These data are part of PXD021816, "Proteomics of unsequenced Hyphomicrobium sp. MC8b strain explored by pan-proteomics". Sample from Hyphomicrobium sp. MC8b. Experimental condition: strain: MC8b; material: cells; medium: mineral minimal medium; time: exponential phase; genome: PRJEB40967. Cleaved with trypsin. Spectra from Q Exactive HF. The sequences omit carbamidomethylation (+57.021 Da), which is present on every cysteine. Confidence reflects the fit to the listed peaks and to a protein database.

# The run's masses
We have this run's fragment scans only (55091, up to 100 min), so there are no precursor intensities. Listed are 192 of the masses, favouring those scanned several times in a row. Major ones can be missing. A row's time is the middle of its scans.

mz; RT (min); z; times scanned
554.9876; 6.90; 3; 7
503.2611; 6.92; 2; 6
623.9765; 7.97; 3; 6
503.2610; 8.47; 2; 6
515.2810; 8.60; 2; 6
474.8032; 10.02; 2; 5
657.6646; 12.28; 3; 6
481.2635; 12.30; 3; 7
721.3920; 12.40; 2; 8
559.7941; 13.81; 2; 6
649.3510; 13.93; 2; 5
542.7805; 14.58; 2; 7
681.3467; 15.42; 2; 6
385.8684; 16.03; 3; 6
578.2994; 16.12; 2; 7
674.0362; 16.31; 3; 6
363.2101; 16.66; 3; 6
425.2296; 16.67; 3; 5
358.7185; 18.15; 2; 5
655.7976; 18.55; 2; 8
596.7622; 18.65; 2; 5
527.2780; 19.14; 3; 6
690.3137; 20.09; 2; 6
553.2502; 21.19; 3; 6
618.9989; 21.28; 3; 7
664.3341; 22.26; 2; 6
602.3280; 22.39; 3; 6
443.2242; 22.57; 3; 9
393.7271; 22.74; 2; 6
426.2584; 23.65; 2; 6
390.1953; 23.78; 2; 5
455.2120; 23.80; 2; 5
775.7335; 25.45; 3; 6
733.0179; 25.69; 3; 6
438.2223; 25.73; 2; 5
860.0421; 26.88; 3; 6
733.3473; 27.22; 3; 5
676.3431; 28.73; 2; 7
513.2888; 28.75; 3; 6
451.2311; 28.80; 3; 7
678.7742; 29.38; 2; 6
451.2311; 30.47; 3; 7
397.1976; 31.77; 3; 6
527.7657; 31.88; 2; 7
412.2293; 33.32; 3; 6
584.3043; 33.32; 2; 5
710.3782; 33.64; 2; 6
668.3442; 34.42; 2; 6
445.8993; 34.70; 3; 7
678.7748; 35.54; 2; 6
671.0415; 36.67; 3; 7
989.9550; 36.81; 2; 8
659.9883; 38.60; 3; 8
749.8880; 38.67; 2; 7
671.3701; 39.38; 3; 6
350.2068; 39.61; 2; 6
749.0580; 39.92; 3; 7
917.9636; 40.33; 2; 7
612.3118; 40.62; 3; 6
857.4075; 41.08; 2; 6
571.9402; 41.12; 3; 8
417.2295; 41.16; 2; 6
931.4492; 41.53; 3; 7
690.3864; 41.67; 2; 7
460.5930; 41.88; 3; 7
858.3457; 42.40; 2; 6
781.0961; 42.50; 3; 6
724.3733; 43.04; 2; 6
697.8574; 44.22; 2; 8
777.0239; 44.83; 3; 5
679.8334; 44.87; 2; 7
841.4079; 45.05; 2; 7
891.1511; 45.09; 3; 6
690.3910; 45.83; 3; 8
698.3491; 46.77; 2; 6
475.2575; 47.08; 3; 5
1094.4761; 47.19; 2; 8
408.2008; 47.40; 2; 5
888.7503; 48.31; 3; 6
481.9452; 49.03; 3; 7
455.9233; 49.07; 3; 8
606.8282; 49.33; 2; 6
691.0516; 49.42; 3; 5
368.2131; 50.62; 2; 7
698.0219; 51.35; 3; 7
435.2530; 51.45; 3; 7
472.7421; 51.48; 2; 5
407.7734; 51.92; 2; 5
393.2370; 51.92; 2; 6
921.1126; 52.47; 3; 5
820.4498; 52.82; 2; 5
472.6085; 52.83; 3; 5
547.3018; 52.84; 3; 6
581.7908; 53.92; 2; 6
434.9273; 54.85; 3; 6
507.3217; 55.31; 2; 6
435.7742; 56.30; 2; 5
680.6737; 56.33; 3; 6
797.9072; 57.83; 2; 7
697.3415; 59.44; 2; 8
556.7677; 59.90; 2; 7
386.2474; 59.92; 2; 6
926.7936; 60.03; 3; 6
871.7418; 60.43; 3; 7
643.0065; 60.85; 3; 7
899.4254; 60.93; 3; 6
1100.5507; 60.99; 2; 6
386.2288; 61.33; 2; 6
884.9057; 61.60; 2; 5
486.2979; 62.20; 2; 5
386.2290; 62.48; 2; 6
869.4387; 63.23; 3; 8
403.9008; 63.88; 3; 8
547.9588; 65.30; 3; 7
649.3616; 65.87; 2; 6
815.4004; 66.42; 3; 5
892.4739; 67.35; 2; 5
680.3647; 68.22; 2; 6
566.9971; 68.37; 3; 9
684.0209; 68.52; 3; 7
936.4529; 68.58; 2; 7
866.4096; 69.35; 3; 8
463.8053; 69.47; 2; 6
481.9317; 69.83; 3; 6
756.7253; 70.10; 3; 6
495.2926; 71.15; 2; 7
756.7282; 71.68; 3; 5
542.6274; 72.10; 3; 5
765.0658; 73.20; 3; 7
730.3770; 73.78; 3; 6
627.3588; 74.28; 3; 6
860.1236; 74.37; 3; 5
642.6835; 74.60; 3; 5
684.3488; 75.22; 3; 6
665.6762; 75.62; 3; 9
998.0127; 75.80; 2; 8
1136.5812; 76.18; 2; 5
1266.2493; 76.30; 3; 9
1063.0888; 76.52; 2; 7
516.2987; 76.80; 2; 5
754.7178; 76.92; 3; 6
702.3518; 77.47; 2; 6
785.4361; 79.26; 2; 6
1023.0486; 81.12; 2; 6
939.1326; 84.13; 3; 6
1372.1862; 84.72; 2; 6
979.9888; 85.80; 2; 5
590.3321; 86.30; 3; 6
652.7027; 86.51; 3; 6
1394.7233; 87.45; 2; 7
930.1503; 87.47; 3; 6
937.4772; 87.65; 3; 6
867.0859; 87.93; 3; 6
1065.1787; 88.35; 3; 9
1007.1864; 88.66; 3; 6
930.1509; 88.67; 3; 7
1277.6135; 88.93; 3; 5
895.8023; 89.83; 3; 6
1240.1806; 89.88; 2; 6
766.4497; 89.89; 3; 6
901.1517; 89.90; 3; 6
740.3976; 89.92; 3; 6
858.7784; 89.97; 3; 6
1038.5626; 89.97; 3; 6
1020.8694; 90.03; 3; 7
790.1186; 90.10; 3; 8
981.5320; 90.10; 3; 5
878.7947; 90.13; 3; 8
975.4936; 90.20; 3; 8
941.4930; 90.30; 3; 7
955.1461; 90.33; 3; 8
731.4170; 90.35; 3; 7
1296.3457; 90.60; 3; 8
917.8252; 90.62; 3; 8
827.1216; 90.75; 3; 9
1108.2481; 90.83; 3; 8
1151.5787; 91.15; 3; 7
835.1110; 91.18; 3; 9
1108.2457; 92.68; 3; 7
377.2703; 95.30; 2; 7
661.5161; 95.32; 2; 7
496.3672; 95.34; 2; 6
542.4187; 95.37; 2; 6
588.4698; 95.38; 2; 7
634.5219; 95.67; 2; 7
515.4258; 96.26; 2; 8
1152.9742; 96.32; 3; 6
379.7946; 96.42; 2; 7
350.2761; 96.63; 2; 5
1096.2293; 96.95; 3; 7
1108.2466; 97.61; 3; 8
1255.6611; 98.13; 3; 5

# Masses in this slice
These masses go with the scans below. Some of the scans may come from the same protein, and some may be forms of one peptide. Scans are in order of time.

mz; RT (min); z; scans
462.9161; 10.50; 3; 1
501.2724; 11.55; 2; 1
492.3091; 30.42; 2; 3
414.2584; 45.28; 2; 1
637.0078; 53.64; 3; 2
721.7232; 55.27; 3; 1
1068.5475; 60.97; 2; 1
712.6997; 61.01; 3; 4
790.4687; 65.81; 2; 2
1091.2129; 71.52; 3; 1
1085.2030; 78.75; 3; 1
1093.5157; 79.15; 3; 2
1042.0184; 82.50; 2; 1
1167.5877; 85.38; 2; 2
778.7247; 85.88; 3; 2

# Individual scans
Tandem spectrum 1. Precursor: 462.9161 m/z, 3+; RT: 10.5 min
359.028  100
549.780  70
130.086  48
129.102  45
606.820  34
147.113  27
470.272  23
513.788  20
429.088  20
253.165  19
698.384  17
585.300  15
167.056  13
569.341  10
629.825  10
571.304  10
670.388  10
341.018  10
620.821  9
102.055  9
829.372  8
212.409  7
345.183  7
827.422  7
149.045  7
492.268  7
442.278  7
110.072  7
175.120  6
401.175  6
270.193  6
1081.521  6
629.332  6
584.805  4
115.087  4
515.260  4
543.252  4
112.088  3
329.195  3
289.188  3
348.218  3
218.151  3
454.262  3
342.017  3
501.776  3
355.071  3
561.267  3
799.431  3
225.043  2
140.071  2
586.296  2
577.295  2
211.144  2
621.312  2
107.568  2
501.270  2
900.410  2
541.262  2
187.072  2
Assignments: y1 = 147.113; y2 = 218.151; y3 = 289.188; y6^2 = 345.183; b2 = 270.193; b4 = 470.272; b5 = 569.341; b6 = 698.384; b7 = 827.422; b8^2 = 492.268; b9^2 = 549.780; b10^2 = 585.300; b11^2 = 620.821; y1-H2O = 129.102; y1-NH3 = 130.086; b2-NH3 = 253.165; b9-NH3 = 1081.521; a4 = 442.278; a6 = 670.388; a7 = 799.431; int. DA = 187.072; int. ERD = 401.175; imm(E) = 102.055; imm(R-NH3) = 112.088
ID: LRAEVEERDAAK
Conf.: 0.99
Next best: none close

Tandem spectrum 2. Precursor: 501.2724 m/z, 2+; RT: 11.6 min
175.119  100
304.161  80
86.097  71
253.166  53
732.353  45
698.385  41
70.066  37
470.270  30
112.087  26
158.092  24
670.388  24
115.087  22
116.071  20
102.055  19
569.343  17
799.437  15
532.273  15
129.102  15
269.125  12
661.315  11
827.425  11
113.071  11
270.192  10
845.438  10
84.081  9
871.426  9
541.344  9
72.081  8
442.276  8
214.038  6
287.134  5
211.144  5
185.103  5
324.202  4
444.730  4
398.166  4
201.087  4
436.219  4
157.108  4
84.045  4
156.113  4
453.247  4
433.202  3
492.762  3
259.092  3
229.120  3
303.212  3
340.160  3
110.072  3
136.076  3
Against scan 1, this peptide measures about 385.20 Da lighter. Shared peaks include that scan's b2, b4, b5, b6 and b7.
Assignments: y1 = 175.119; y2 = 304.161; y3 = 433.202; y4 = 532.273; y5 = 661.315; y6 = 732.353; y7^2 = 444.730; b2 = 270.192; b4 = 470.270; b5 = 569.343; b6 = 698.385; b7 = 827.425; y1-H2O = 157.108; y1-NH3 = 158.092; y2-NH3 = 287.134; y7-NH3 = 871.426; y7-NH3^2 = 436.219; b2-NH3 = 253.166; b3-NH3 = 324.202; b4-NH3 = 453.247; a4 = 442.276; a5 = 541.344; a6 = 670.388; prec-NH3^2 = 492.762; int. AE = 201.087; int. EV = 229.120; int. EE = 259.092; imm(V) = 72.081; imm(E-H2O) = 84.045; imm(L/I) = 86.097; imm(E) = 102.055; imm(R-NH3) = 112.087
ID: LRAEVEER
Conf.: 0.99
Next best: none close

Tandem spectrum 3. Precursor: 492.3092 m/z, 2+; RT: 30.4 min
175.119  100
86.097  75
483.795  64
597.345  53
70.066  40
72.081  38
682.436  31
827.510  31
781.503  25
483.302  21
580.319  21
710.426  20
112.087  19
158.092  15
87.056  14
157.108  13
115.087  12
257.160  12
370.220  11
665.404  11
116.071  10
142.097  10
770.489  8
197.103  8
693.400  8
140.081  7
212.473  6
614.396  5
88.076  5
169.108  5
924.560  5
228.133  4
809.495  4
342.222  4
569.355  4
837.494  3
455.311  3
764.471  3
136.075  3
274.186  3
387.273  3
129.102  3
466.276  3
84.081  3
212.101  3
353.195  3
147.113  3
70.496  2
Assignments: y1 = 175.119; y2 = 274.186; y3 = 387.273; y5 = 614.396; y7 = 770.489; y8 = 827.510; b4 = 370.220; b5 = 483.302; b6 = 597.345; b7 = 710.426; b8 = 809.495; y1-H2O = 157.108; y1-NH3 = 158.092; y2-NH3 = 257.160; b2-NH3 = 197.103; b4-NH3 = 353.195; b5-NH3 = 466.276; b6-NH3 = 580.319; b7-NH3 = 693.400; a4 = 342.222; a5 = 455.311; a7 = 682.436; a8 = 781.503; prec-NH3^2 = 483.795; int. LN = 228.133; imm(V) = 72.081; imm(L/I) = 86.097; imm(N) = 87.056; imm(R-NH3) = 112.087
ID: RGGVLNIVR
Conf.: 0.99
Next best: none close

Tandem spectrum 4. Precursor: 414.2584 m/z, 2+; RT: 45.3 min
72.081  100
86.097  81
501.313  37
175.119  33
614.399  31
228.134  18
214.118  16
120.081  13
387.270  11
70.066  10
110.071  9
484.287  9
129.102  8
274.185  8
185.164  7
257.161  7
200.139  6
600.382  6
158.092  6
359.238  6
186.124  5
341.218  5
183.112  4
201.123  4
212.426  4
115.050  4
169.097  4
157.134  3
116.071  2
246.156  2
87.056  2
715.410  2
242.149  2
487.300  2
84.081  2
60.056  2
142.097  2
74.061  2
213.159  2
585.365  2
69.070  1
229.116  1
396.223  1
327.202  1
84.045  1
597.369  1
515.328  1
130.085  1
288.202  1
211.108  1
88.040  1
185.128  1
Against scan 3, this peptide measures about 156.10 Da lighter. Recurring here: scan 3's y1, y2, y3 and y5. Shifted by that mass: scan 3's b4 to 214.118 (b3 here), b5 to 327.202 (b4 here).
Assignments: y1 = 175.119; y2 = 274.185; y3 = 387.270; y4 = 501.313; y5 = 614.399; b2 = 115.050; b3 = 214.118; b4 = 327.202; y1-NH3 = 158.092; y2-NH3 = 257.161; y4-NH3 = 484.287; y5-NH3 = 597.369; a2 = 87.056; a3 = 186.124; int. VL-CO = 185.164; int. LN-CO = 200.139; int. VL = 213.159; int. LN = 228.134; int. LNI = 341.218; imm(V) = 72.081; imm(L/I) = 86.097
ID: GGVLNIVR
Conf.: 0.99
Next best: none close

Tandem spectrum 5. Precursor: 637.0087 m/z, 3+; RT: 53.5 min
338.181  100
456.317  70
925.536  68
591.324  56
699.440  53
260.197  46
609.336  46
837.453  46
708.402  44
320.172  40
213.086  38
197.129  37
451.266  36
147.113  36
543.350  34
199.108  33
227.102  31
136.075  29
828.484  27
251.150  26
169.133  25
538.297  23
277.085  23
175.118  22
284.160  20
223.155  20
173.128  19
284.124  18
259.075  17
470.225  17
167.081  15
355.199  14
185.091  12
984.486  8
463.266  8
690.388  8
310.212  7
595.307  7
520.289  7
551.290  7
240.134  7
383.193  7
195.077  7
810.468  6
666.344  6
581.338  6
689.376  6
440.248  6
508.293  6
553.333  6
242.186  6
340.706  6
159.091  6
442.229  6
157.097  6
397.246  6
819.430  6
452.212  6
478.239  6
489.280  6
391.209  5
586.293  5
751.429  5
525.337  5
Assignments: no ion series assigned
ID: not identified

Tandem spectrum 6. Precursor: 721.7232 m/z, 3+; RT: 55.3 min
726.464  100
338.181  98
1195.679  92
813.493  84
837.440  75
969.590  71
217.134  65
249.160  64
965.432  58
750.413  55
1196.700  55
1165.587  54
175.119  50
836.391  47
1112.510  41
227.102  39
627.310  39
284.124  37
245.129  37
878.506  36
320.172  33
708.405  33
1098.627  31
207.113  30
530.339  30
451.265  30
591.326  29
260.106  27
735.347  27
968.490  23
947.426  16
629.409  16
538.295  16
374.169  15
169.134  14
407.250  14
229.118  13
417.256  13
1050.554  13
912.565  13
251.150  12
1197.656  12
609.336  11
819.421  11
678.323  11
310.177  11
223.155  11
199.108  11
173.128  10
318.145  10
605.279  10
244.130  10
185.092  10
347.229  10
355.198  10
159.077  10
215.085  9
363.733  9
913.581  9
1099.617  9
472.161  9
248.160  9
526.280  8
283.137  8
Assignments: no ion series assigned
ID: unknown

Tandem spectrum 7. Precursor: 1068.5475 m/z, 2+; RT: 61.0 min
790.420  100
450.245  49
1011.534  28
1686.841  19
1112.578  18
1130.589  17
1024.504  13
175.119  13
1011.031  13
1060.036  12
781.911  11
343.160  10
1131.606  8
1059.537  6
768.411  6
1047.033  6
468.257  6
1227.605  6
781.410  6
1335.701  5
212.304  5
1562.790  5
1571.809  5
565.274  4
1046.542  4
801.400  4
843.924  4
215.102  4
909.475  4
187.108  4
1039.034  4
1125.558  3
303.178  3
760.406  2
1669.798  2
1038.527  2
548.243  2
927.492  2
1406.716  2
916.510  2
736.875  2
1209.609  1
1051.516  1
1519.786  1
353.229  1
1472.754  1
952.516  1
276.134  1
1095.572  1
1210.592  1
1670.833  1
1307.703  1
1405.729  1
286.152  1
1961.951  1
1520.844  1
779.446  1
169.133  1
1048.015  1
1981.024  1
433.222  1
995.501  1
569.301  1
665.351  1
Assignments: y1 = 175.119; y2 = 303.178; y3 = 450.245; y4 = 565.274; y6 = 801.400; y8 = 1011.534; y9 = 1112.578; y10 = 1227.605; y13^2 = 790.420; y17^2 = 1011.031; b2 = 215.102; b3 = 343.160; b8 = 909.475; b9 = 1024.504; b10 = 1125.558; b12 = 1335.701; b13 = 1472.754; b13^2 = 736.875; b14 = 1571.809; b15 = 1686.841; b15^2 = 843.924; b17 = 1961.951; y2-NH3 = 286.152; y3-NH3 = 433.222; y4-NH3 = 548.243; y10-H2O = 1209.609; y10-NH3 = 1210.592; y13-NH3 = 1562.790; y13-H2O^2 = 781.410; y13-NH3^2 = 781.911; b15-NH3 = 1669.798; a2 = 187.108; prec-H2O^2 = 1059.537; prec-NH3^2 = 1060.036; int. FQ = 276.134; int. PVR = 353.229; int. DPVR = 468.257; int. PVRDT = 569.301
ID: DVQVDPVRDTPLHVDFQR
Conf.: 0.99
Next best: none close

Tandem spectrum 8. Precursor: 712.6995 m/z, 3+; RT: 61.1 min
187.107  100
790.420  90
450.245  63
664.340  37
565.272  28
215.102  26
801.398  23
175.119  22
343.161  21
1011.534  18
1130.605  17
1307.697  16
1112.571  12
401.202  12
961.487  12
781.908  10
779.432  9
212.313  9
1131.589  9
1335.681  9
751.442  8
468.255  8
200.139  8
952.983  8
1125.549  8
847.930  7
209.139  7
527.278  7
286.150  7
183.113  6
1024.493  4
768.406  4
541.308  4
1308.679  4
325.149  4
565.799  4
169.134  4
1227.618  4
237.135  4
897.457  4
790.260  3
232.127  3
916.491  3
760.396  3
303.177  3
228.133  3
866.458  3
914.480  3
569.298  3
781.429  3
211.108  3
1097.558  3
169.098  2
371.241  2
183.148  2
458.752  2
The same neutral mass as scan 7, at another charge and at about the same time. Shared peaks include scan 7's y2, y3, y4, y6, y8, y9, y10 and y13^2.
Assignments: y1 = 175.119; y2 = 303.177; y3 = 450.245; y4 = 565.272; y5 = 664.340; y6 = 801.398; y6^2 = 401.202; y7 = 914.480; y8 = 1011.534; y9 = 1112.571; y10 = 1227.618; y13^2 = 790.420; y14^2 = 847.930; y15^2 = 897.457; y16^2 = 961.487; b2 = 215.102; b3 = 343.161; b9 = 1024.493; b10 = 1125.549; b12 = 1335.681; y2-NH3 = 286.150; y13-NH3^2 = 781.908; y16-NH3^2 = 952.983; b3-H2O = 325.149; a2 = 187.107; a10 = 1097.558; a12 = 1307.697; int. VQ-CO = 200.139; int. HV-CO = 209.139; int. VQ = 228.133; int. HV = 237.135; int. DPVR = 468.255
ID: DVQVDPVRDTPLHVDFQR
Conf.: 0.99
Next best: none close

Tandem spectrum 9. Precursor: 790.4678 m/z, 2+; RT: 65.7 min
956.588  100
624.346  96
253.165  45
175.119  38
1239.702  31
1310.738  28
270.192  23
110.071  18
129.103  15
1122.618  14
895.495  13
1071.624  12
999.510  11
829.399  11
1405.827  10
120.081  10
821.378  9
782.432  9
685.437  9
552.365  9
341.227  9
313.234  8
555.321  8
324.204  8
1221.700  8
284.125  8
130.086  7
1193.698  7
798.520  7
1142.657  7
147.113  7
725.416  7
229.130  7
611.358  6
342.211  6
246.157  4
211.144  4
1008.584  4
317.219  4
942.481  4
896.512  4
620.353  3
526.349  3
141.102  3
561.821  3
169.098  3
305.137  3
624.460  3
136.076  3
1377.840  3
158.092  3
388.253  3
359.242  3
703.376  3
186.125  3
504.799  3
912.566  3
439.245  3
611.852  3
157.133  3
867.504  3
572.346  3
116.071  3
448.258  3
Assignments: no ion series assigned
ID: no peptide assigned

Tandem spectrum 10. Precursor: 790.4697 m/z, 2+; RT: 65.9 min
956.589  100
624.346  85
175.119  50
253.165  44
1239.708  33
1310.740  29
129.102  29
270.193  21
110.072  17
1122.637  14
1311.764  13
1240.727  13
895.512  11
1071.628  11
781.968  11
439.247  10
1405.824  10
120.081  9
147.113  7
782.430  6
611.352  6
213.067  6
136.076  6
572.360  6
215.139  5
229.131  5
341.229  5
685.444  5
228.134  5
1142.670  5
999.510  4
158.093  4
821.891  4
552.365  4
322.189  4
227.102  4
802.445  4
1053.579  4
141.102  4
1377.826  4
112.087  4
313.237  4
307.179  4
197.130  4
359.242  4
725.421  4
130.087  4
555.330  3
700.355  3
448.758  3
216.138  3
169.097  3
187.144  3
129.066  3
Assignments: no ion series assigned
ID: no reliable match

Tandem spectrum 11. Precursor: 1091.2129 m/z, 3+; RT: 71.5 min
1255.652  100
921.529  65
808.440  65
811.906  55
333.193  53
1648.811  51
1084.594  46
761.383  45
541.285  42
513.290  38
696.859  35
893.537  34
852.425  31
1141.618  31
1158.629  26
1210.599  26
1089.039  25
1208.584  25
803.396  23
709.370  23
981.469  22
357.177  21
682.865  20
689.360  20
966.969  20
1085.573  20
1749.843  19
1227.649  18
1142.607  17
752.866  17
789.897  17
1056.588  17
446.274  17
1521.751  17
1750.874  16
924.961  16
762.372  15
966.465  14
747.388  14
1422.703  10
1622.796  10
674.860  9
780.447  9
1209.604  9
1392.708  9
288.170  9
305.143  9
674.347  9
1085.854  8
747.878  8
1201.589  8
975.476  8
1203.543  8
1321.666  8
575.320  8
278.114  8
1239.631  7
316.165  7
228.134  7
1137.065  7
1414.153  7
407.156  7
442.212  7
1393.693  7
Assignments: y2 = 333.193; y3 = 446.274; y4 = 575.320; y5 = 689.360; y6 = 852.425; y7 = 981.469; y9 = 1208.584; y10 = 1321.666; y11 = 1422.703; y13 = 1648.811; y14 = 1749.843; b10 = 1085.573; b11 = 1142.607; b13 = 1393.693; b22^2 = 1210.599; y2-NH3 = 316.165; b12-NH3 = 1239.631; b14-H2O^2 = 752.866; b15-H2O^2 = 803.396; b18-H2O^2 = 966.969; b21-H2O^2 = 1137.065; b22-H2O^2 = 1201.589; int. NLE = 357.177; int. EYN = 407.156
ID: RDGNVPAVIYGNHETPETINLEYNELWK
Conf.: 0.90
Next best: none close

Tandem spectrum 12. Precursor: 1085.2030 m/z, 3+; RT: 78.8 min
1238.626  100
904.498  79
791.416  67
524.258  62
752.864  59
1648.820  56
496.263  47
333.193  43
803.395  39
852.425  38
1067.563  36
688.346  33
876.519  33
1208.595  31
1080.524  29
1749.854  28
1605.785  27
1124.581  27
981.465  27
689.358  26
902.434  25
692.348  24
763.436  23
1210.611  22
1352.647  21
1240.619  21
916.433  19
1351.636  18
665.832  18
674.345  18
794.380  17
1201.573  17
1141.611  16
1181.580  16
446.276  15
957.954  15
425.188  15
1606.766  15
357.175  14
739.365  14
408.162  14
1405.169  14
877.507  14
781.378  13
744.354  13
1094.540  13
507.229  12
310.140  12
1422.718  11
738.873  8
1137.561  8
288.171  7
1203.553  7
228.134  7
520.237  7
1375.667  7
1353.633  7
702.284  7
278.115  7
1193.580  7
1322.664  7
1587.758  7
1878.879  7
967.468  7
Compared with scan 11, the neutral mass is about 18.03 Da lighter. Shared peaks include that scan's y3, y5, y6, y7, y9, y11, y13 and y14. Shifted by that mass, divided by the ion's charge: scan 11's b10 to 1067.563, b11 to 1124.581, b13 to 1375.667, b22^2 to 1201.573.
Assignments: y2 = 333.193; y3 = 446.276; y5 = 689.358; y6 = 852.425; y7 = 981.465; y8 = 1094.540; y9 = 1208.595; y11 = 1422.718; y13 = 1648.820; y14 = 1749.854; b4 = 425.188; b5 = 524.258; b7 = 692.348; b8 = 791.416; b9 = 904.498; b10 = 1067.563; b11 = 1124.581; b12 = 1238.626; b13 = 1375.667; b13^2 = 688.346; b14^2 = 752.864; b15 = 1605.785; b15^2 = 803.395; b17^2 = 916.433; b20^2 = 1080.524; b22^2 = 1201.573; b4-NH3 = 408.162; b5-NH3 = 507.229; b7-H2O = 674.345; b14-NH3^2 = 744.354; b15-H2O = 1587.758; b15-H2O^2 = 794.380; b18-H2O^2 = 957.954; a5 = 496.263; int. IN = 228.134; int. YN = 278.115; int. NLE = 357.175; int. NLEY = 520.237
ID: RD[-18.0106]GNVPAVIYGNHETPETINLEYNELWK
Conf.: 0.85
Next best: other [0.15]

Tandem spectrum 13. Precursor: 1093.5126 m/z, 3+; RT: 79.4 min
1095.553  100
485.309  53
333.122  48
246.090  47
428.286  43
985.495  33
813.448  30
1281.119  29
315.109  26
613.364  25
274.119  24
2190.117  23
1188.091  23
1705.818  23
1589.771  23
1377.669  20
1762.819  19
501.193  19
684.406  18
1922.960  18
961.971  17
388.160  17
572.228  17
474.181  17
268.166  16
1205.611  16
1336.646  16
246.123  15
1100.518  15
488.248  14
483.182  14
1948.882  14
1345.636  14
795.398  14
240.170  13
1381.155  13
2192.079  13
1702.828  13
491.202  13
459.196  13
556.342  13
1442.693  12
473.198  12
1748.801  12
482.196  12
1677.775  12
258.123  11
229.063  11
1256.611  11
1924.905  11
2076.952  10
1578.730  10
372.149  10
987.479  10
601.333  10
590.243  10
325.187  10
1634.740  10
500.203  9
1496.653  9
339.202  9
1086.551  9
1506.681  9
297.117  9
Assignments: y4 = 428.286; y5 = 485.309; y6 = 556.342; y7 = 613.364; y11 = 985.495; y12 = 1100.518; y13 = 1256.611; y14 = 1442.693; y15 = 1589.771; y15^2 = 795.398; y16 = 1702.828; y18 = 1922.960; y18^2 = 961.971; y21 = 2190.117; y21^2 = 1095.553; y23^2 = 1188.091; y25^2 = 1281.119; b2 = 246.090; b3 = 333.122; b5 = 590.243; y21-H2O^2 = 1086.551; y26-NH3^2 = 1336.646; b2-NH3 = 229.063; b3-H2O = 315.109; b4-H2O = 501.193; b5-H2O = 572.228; int. SW-CO = 246.123; int. WA = 258.123; int. PGL = 268.166; int. SW = 274.119; int. PGLG = 325.187; int. AGPI = 339.202; int. QGEG = 372.149; int. NSW = 388.160; int. NSWA = 459.196; int. PGLGY = 488.248; int. PGLGYI = 601.333
ID: MNSWAQGEGQPGLGYIFWRDGED[+14.0157]GGAGPIAK
Conf.: 0.35
Next best: MNSWAQGEGQPGLGYIFWRDGE[+14.0157]DGGAGPIAK [0.25]; other [0.40]
These differ only in where the modification sits.

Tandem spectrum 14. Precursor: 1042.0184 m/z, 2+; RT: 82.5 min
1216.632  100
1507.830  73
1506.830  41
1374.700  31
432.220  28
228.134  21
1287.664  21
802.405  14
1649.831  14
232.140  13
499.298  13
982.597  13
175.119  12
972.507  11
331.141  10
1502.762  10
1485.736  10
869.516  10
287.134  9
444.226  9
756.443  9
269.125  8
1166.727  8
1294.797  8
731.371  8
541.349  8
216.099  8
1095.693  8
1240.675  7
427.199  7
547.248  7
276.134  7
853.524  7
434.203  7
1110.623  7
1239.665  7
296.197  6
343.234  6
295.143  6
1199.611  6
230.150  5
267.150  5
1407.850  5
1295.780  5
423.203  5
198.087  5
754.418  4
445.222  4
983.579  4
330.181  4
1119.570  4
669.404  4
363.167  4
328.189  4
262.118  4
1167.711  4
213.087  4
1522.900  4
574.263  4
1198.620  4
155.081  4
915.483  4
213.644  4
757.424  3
Assignments: y1 = 175.119; y2 = 232.140; y4 = 432.220; y5 = 547.248; y7 = 731.371; y8 = 802.405; y9 = 915.483; y10 = 972.507; y11 = 1119.570; y12 = 1216.632; y13 = 1287.664; y14 = 1374.700; y15 = 1502.762; y16 = 1649.831; b3 = 287.134; b4 = 434.203; y12-H2O = 1198.620; y12-NH3 = 1199.611; y15-NH3 = 1485.736; b3-H2O = 269.125; int. SQ-H2O = 198.087; int. SQ = 216.099; int. FF-CO = 267.150; int. QF = 276.134; int. FF = 295.143; int. SQF = 363.167; int. QFF = 423.203
ID: ASQFFQSAPFGIAALDAEGR
Conf.: 0.99
Next best: none close

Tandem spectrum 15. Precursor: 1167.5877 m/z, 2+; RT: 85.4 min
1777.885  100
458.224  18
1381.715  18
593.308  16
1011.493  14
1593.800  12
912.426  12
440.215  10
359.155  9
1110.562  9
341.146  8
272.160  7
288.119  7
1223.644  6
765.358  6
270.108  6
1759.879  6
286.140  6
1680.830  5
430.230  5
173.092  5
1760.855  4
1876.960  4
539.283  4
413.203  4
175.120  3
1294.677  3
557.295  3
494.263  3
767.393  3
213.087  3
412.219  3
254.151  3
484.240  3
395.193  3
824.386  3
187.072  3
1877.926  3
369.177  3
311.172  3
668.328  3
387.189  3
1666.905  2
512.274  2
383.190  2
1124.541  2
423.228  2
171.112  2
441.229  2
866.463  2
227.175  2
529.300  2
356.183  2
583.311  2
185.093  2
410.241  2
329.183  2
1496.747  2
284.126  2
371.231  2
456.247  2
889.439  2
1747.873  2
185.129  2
Assignments: y1 = 175.120; y5 = 593.308; y7 = 765.358; y8 = 912.426; y9 = 1011.493; y10 = 1110.562; y11 = 1223.644; y12 = 1294.677; y13 = 1381.715; y14 = 1496.747; y15 = 1593.800; y16 = 1680.830; y17 = 1777.885; y17^2 = 889.439; y18 = 1876.960; b3 = 286.140; b4 = 387.189; b5 = 458.224; b6 = 557.295; y17-H2O = 1759.879; y17-NH3 = 1760.855; b4-H2O = 369.177; b5-H2O = 440.215; b6-H2O = 539.283; a5 = 430.230; a6 = 529.300; int. AV = 171.112; int. TA = 173.092; int. PS = 185.093; int. AL = 185.129; int. GE = 187.072; int. PD = 213.087; int. TAV-H2O = 254.151; int. GET-H2O = 270.108; int. TAV = 272.160; int. GET = 288.119; int. GETA = 359.155; int. SALV = 371.231; int. PDSAL = 484.240; int. PDSALV = 583.311
ID: VGETAVPSPDSALVVFGDMSSLR
Conf.: 0.99
Next best: none close

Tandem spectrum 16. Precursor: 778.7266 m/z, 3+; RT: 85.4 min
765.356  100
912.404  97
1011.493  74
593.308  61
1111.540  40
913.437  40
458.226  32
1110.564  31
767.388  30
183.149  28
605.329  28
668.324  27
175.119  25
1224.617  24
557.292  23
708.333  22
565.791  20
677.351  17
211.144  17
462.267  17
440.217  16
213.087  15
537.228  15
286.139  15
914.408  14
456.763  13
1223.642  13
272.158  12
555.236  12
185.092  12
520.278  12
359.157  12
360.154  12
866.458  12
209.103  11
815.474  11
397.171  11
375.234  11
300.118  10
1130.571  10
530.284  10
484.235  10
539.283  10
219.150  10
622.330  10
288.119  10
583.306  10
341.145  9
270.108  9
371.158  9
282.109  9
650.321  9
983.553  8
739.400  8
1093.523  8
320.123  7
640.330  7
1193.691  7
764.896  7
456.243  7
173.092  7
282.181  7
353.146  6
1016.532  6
The same neutral mass as scan 15, at another charge and at about the same time. Shared peaks include that scan's b5, b6, y1, y5, y7, y9, y10 and y11.
Assignments: y1 = 175.119; y3 = 375.234; y4 = 462.267; y5 = 593.308; y6 = 708.333; y7 = 765.356; y9 = 1011.493; y10 = 1110.564; y11 = 1223.642; b3 = 286.139; b5 = 458.226; b6 = 557.292; b12 = 1111.540; b13 = 1224.617; b5-H2O = 440.217; b6-H2O = 539.283; b12-H2O = 1093.523; int. TA = 173.092; int. PS = 185.092; int. PD = 213.087; int. GET-H2O = 270.108; int. TAV = 272.158; int. SPD-H2O = 282.109; int. GET = 288.119; int. SPD = 300.118; int. FGD = 320.123; int. GETA = 359.157; int. PDSA = 371.158; int. PSPD = 397.171; int. PDSALV = 583.306
ID: VGETAVPSPDSALVVFGDMSSLR
Conf.: 0.99
Next best: none close

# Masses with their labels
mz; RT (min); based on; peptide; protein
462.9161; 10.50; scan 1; LRAEVEERDAAK; a variant or close relative of HlyD family secretion protein (A0A1I7NQG3)
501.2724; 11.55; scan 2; LRAEVEER; HlyD family secretion protein (A0A1I7NQG3)
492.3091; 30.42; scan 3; RGGVLNIVR; rplY
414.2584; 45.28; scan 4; GGVLNIVR; rplY
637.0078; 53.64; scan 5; unassigned; -
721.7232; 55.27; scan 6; unassigned; -
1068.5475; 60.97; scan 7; DVQVDPVRDTPLHVDFQR; rplY
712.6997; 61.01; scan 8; DVQVDPVRDTPLHVDFQR; rplY
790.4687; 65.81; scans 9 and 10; unassigned; -
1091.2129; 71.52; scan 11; RDGNVPAVIYGNHETPETINLEYNELWK; a variant or close relative of rplY
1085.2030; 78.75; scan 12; RD[-18.0106]GNVPAVIYGNHETPETINLEYNELWK; a variant or close relative of rplY
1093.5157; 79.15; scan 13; MNSWAQGEGQPGLGYIFWRDGED[+14.0157]GGAGPIAK (only a guess); -
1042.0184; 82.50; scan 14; ASQFFQSAPFGIAALDAEGR; a variant or close relative of histidine kinase (N0BCZ4)
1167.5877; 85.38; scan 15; VGETAVPSPDSALVVFGDMSSLR; a variant or close relative of HlyD family secretion protein (A0A1I7NQG3)
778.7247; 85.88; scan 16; VGETAVPSPDSALVVFGDMSSLR; a variant or close relative of HlyD family secretion protein (A0A1I7NQG3)

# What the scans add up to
- Scans 1, 2, 15 and 16: 3 peptides of HlyD family secretion protein (SAMN04488557_2894, A0A1I7NQG3, Hyphomicrobium facile) or of its close relatives.
- Scans 3, 4, 7, 8, 11 and 12: 4 peptides of Large ribosomal subunit protein bL25 (rplY, A0A1I7MYP5, Hyphomicrobium facile) or of its close relatives.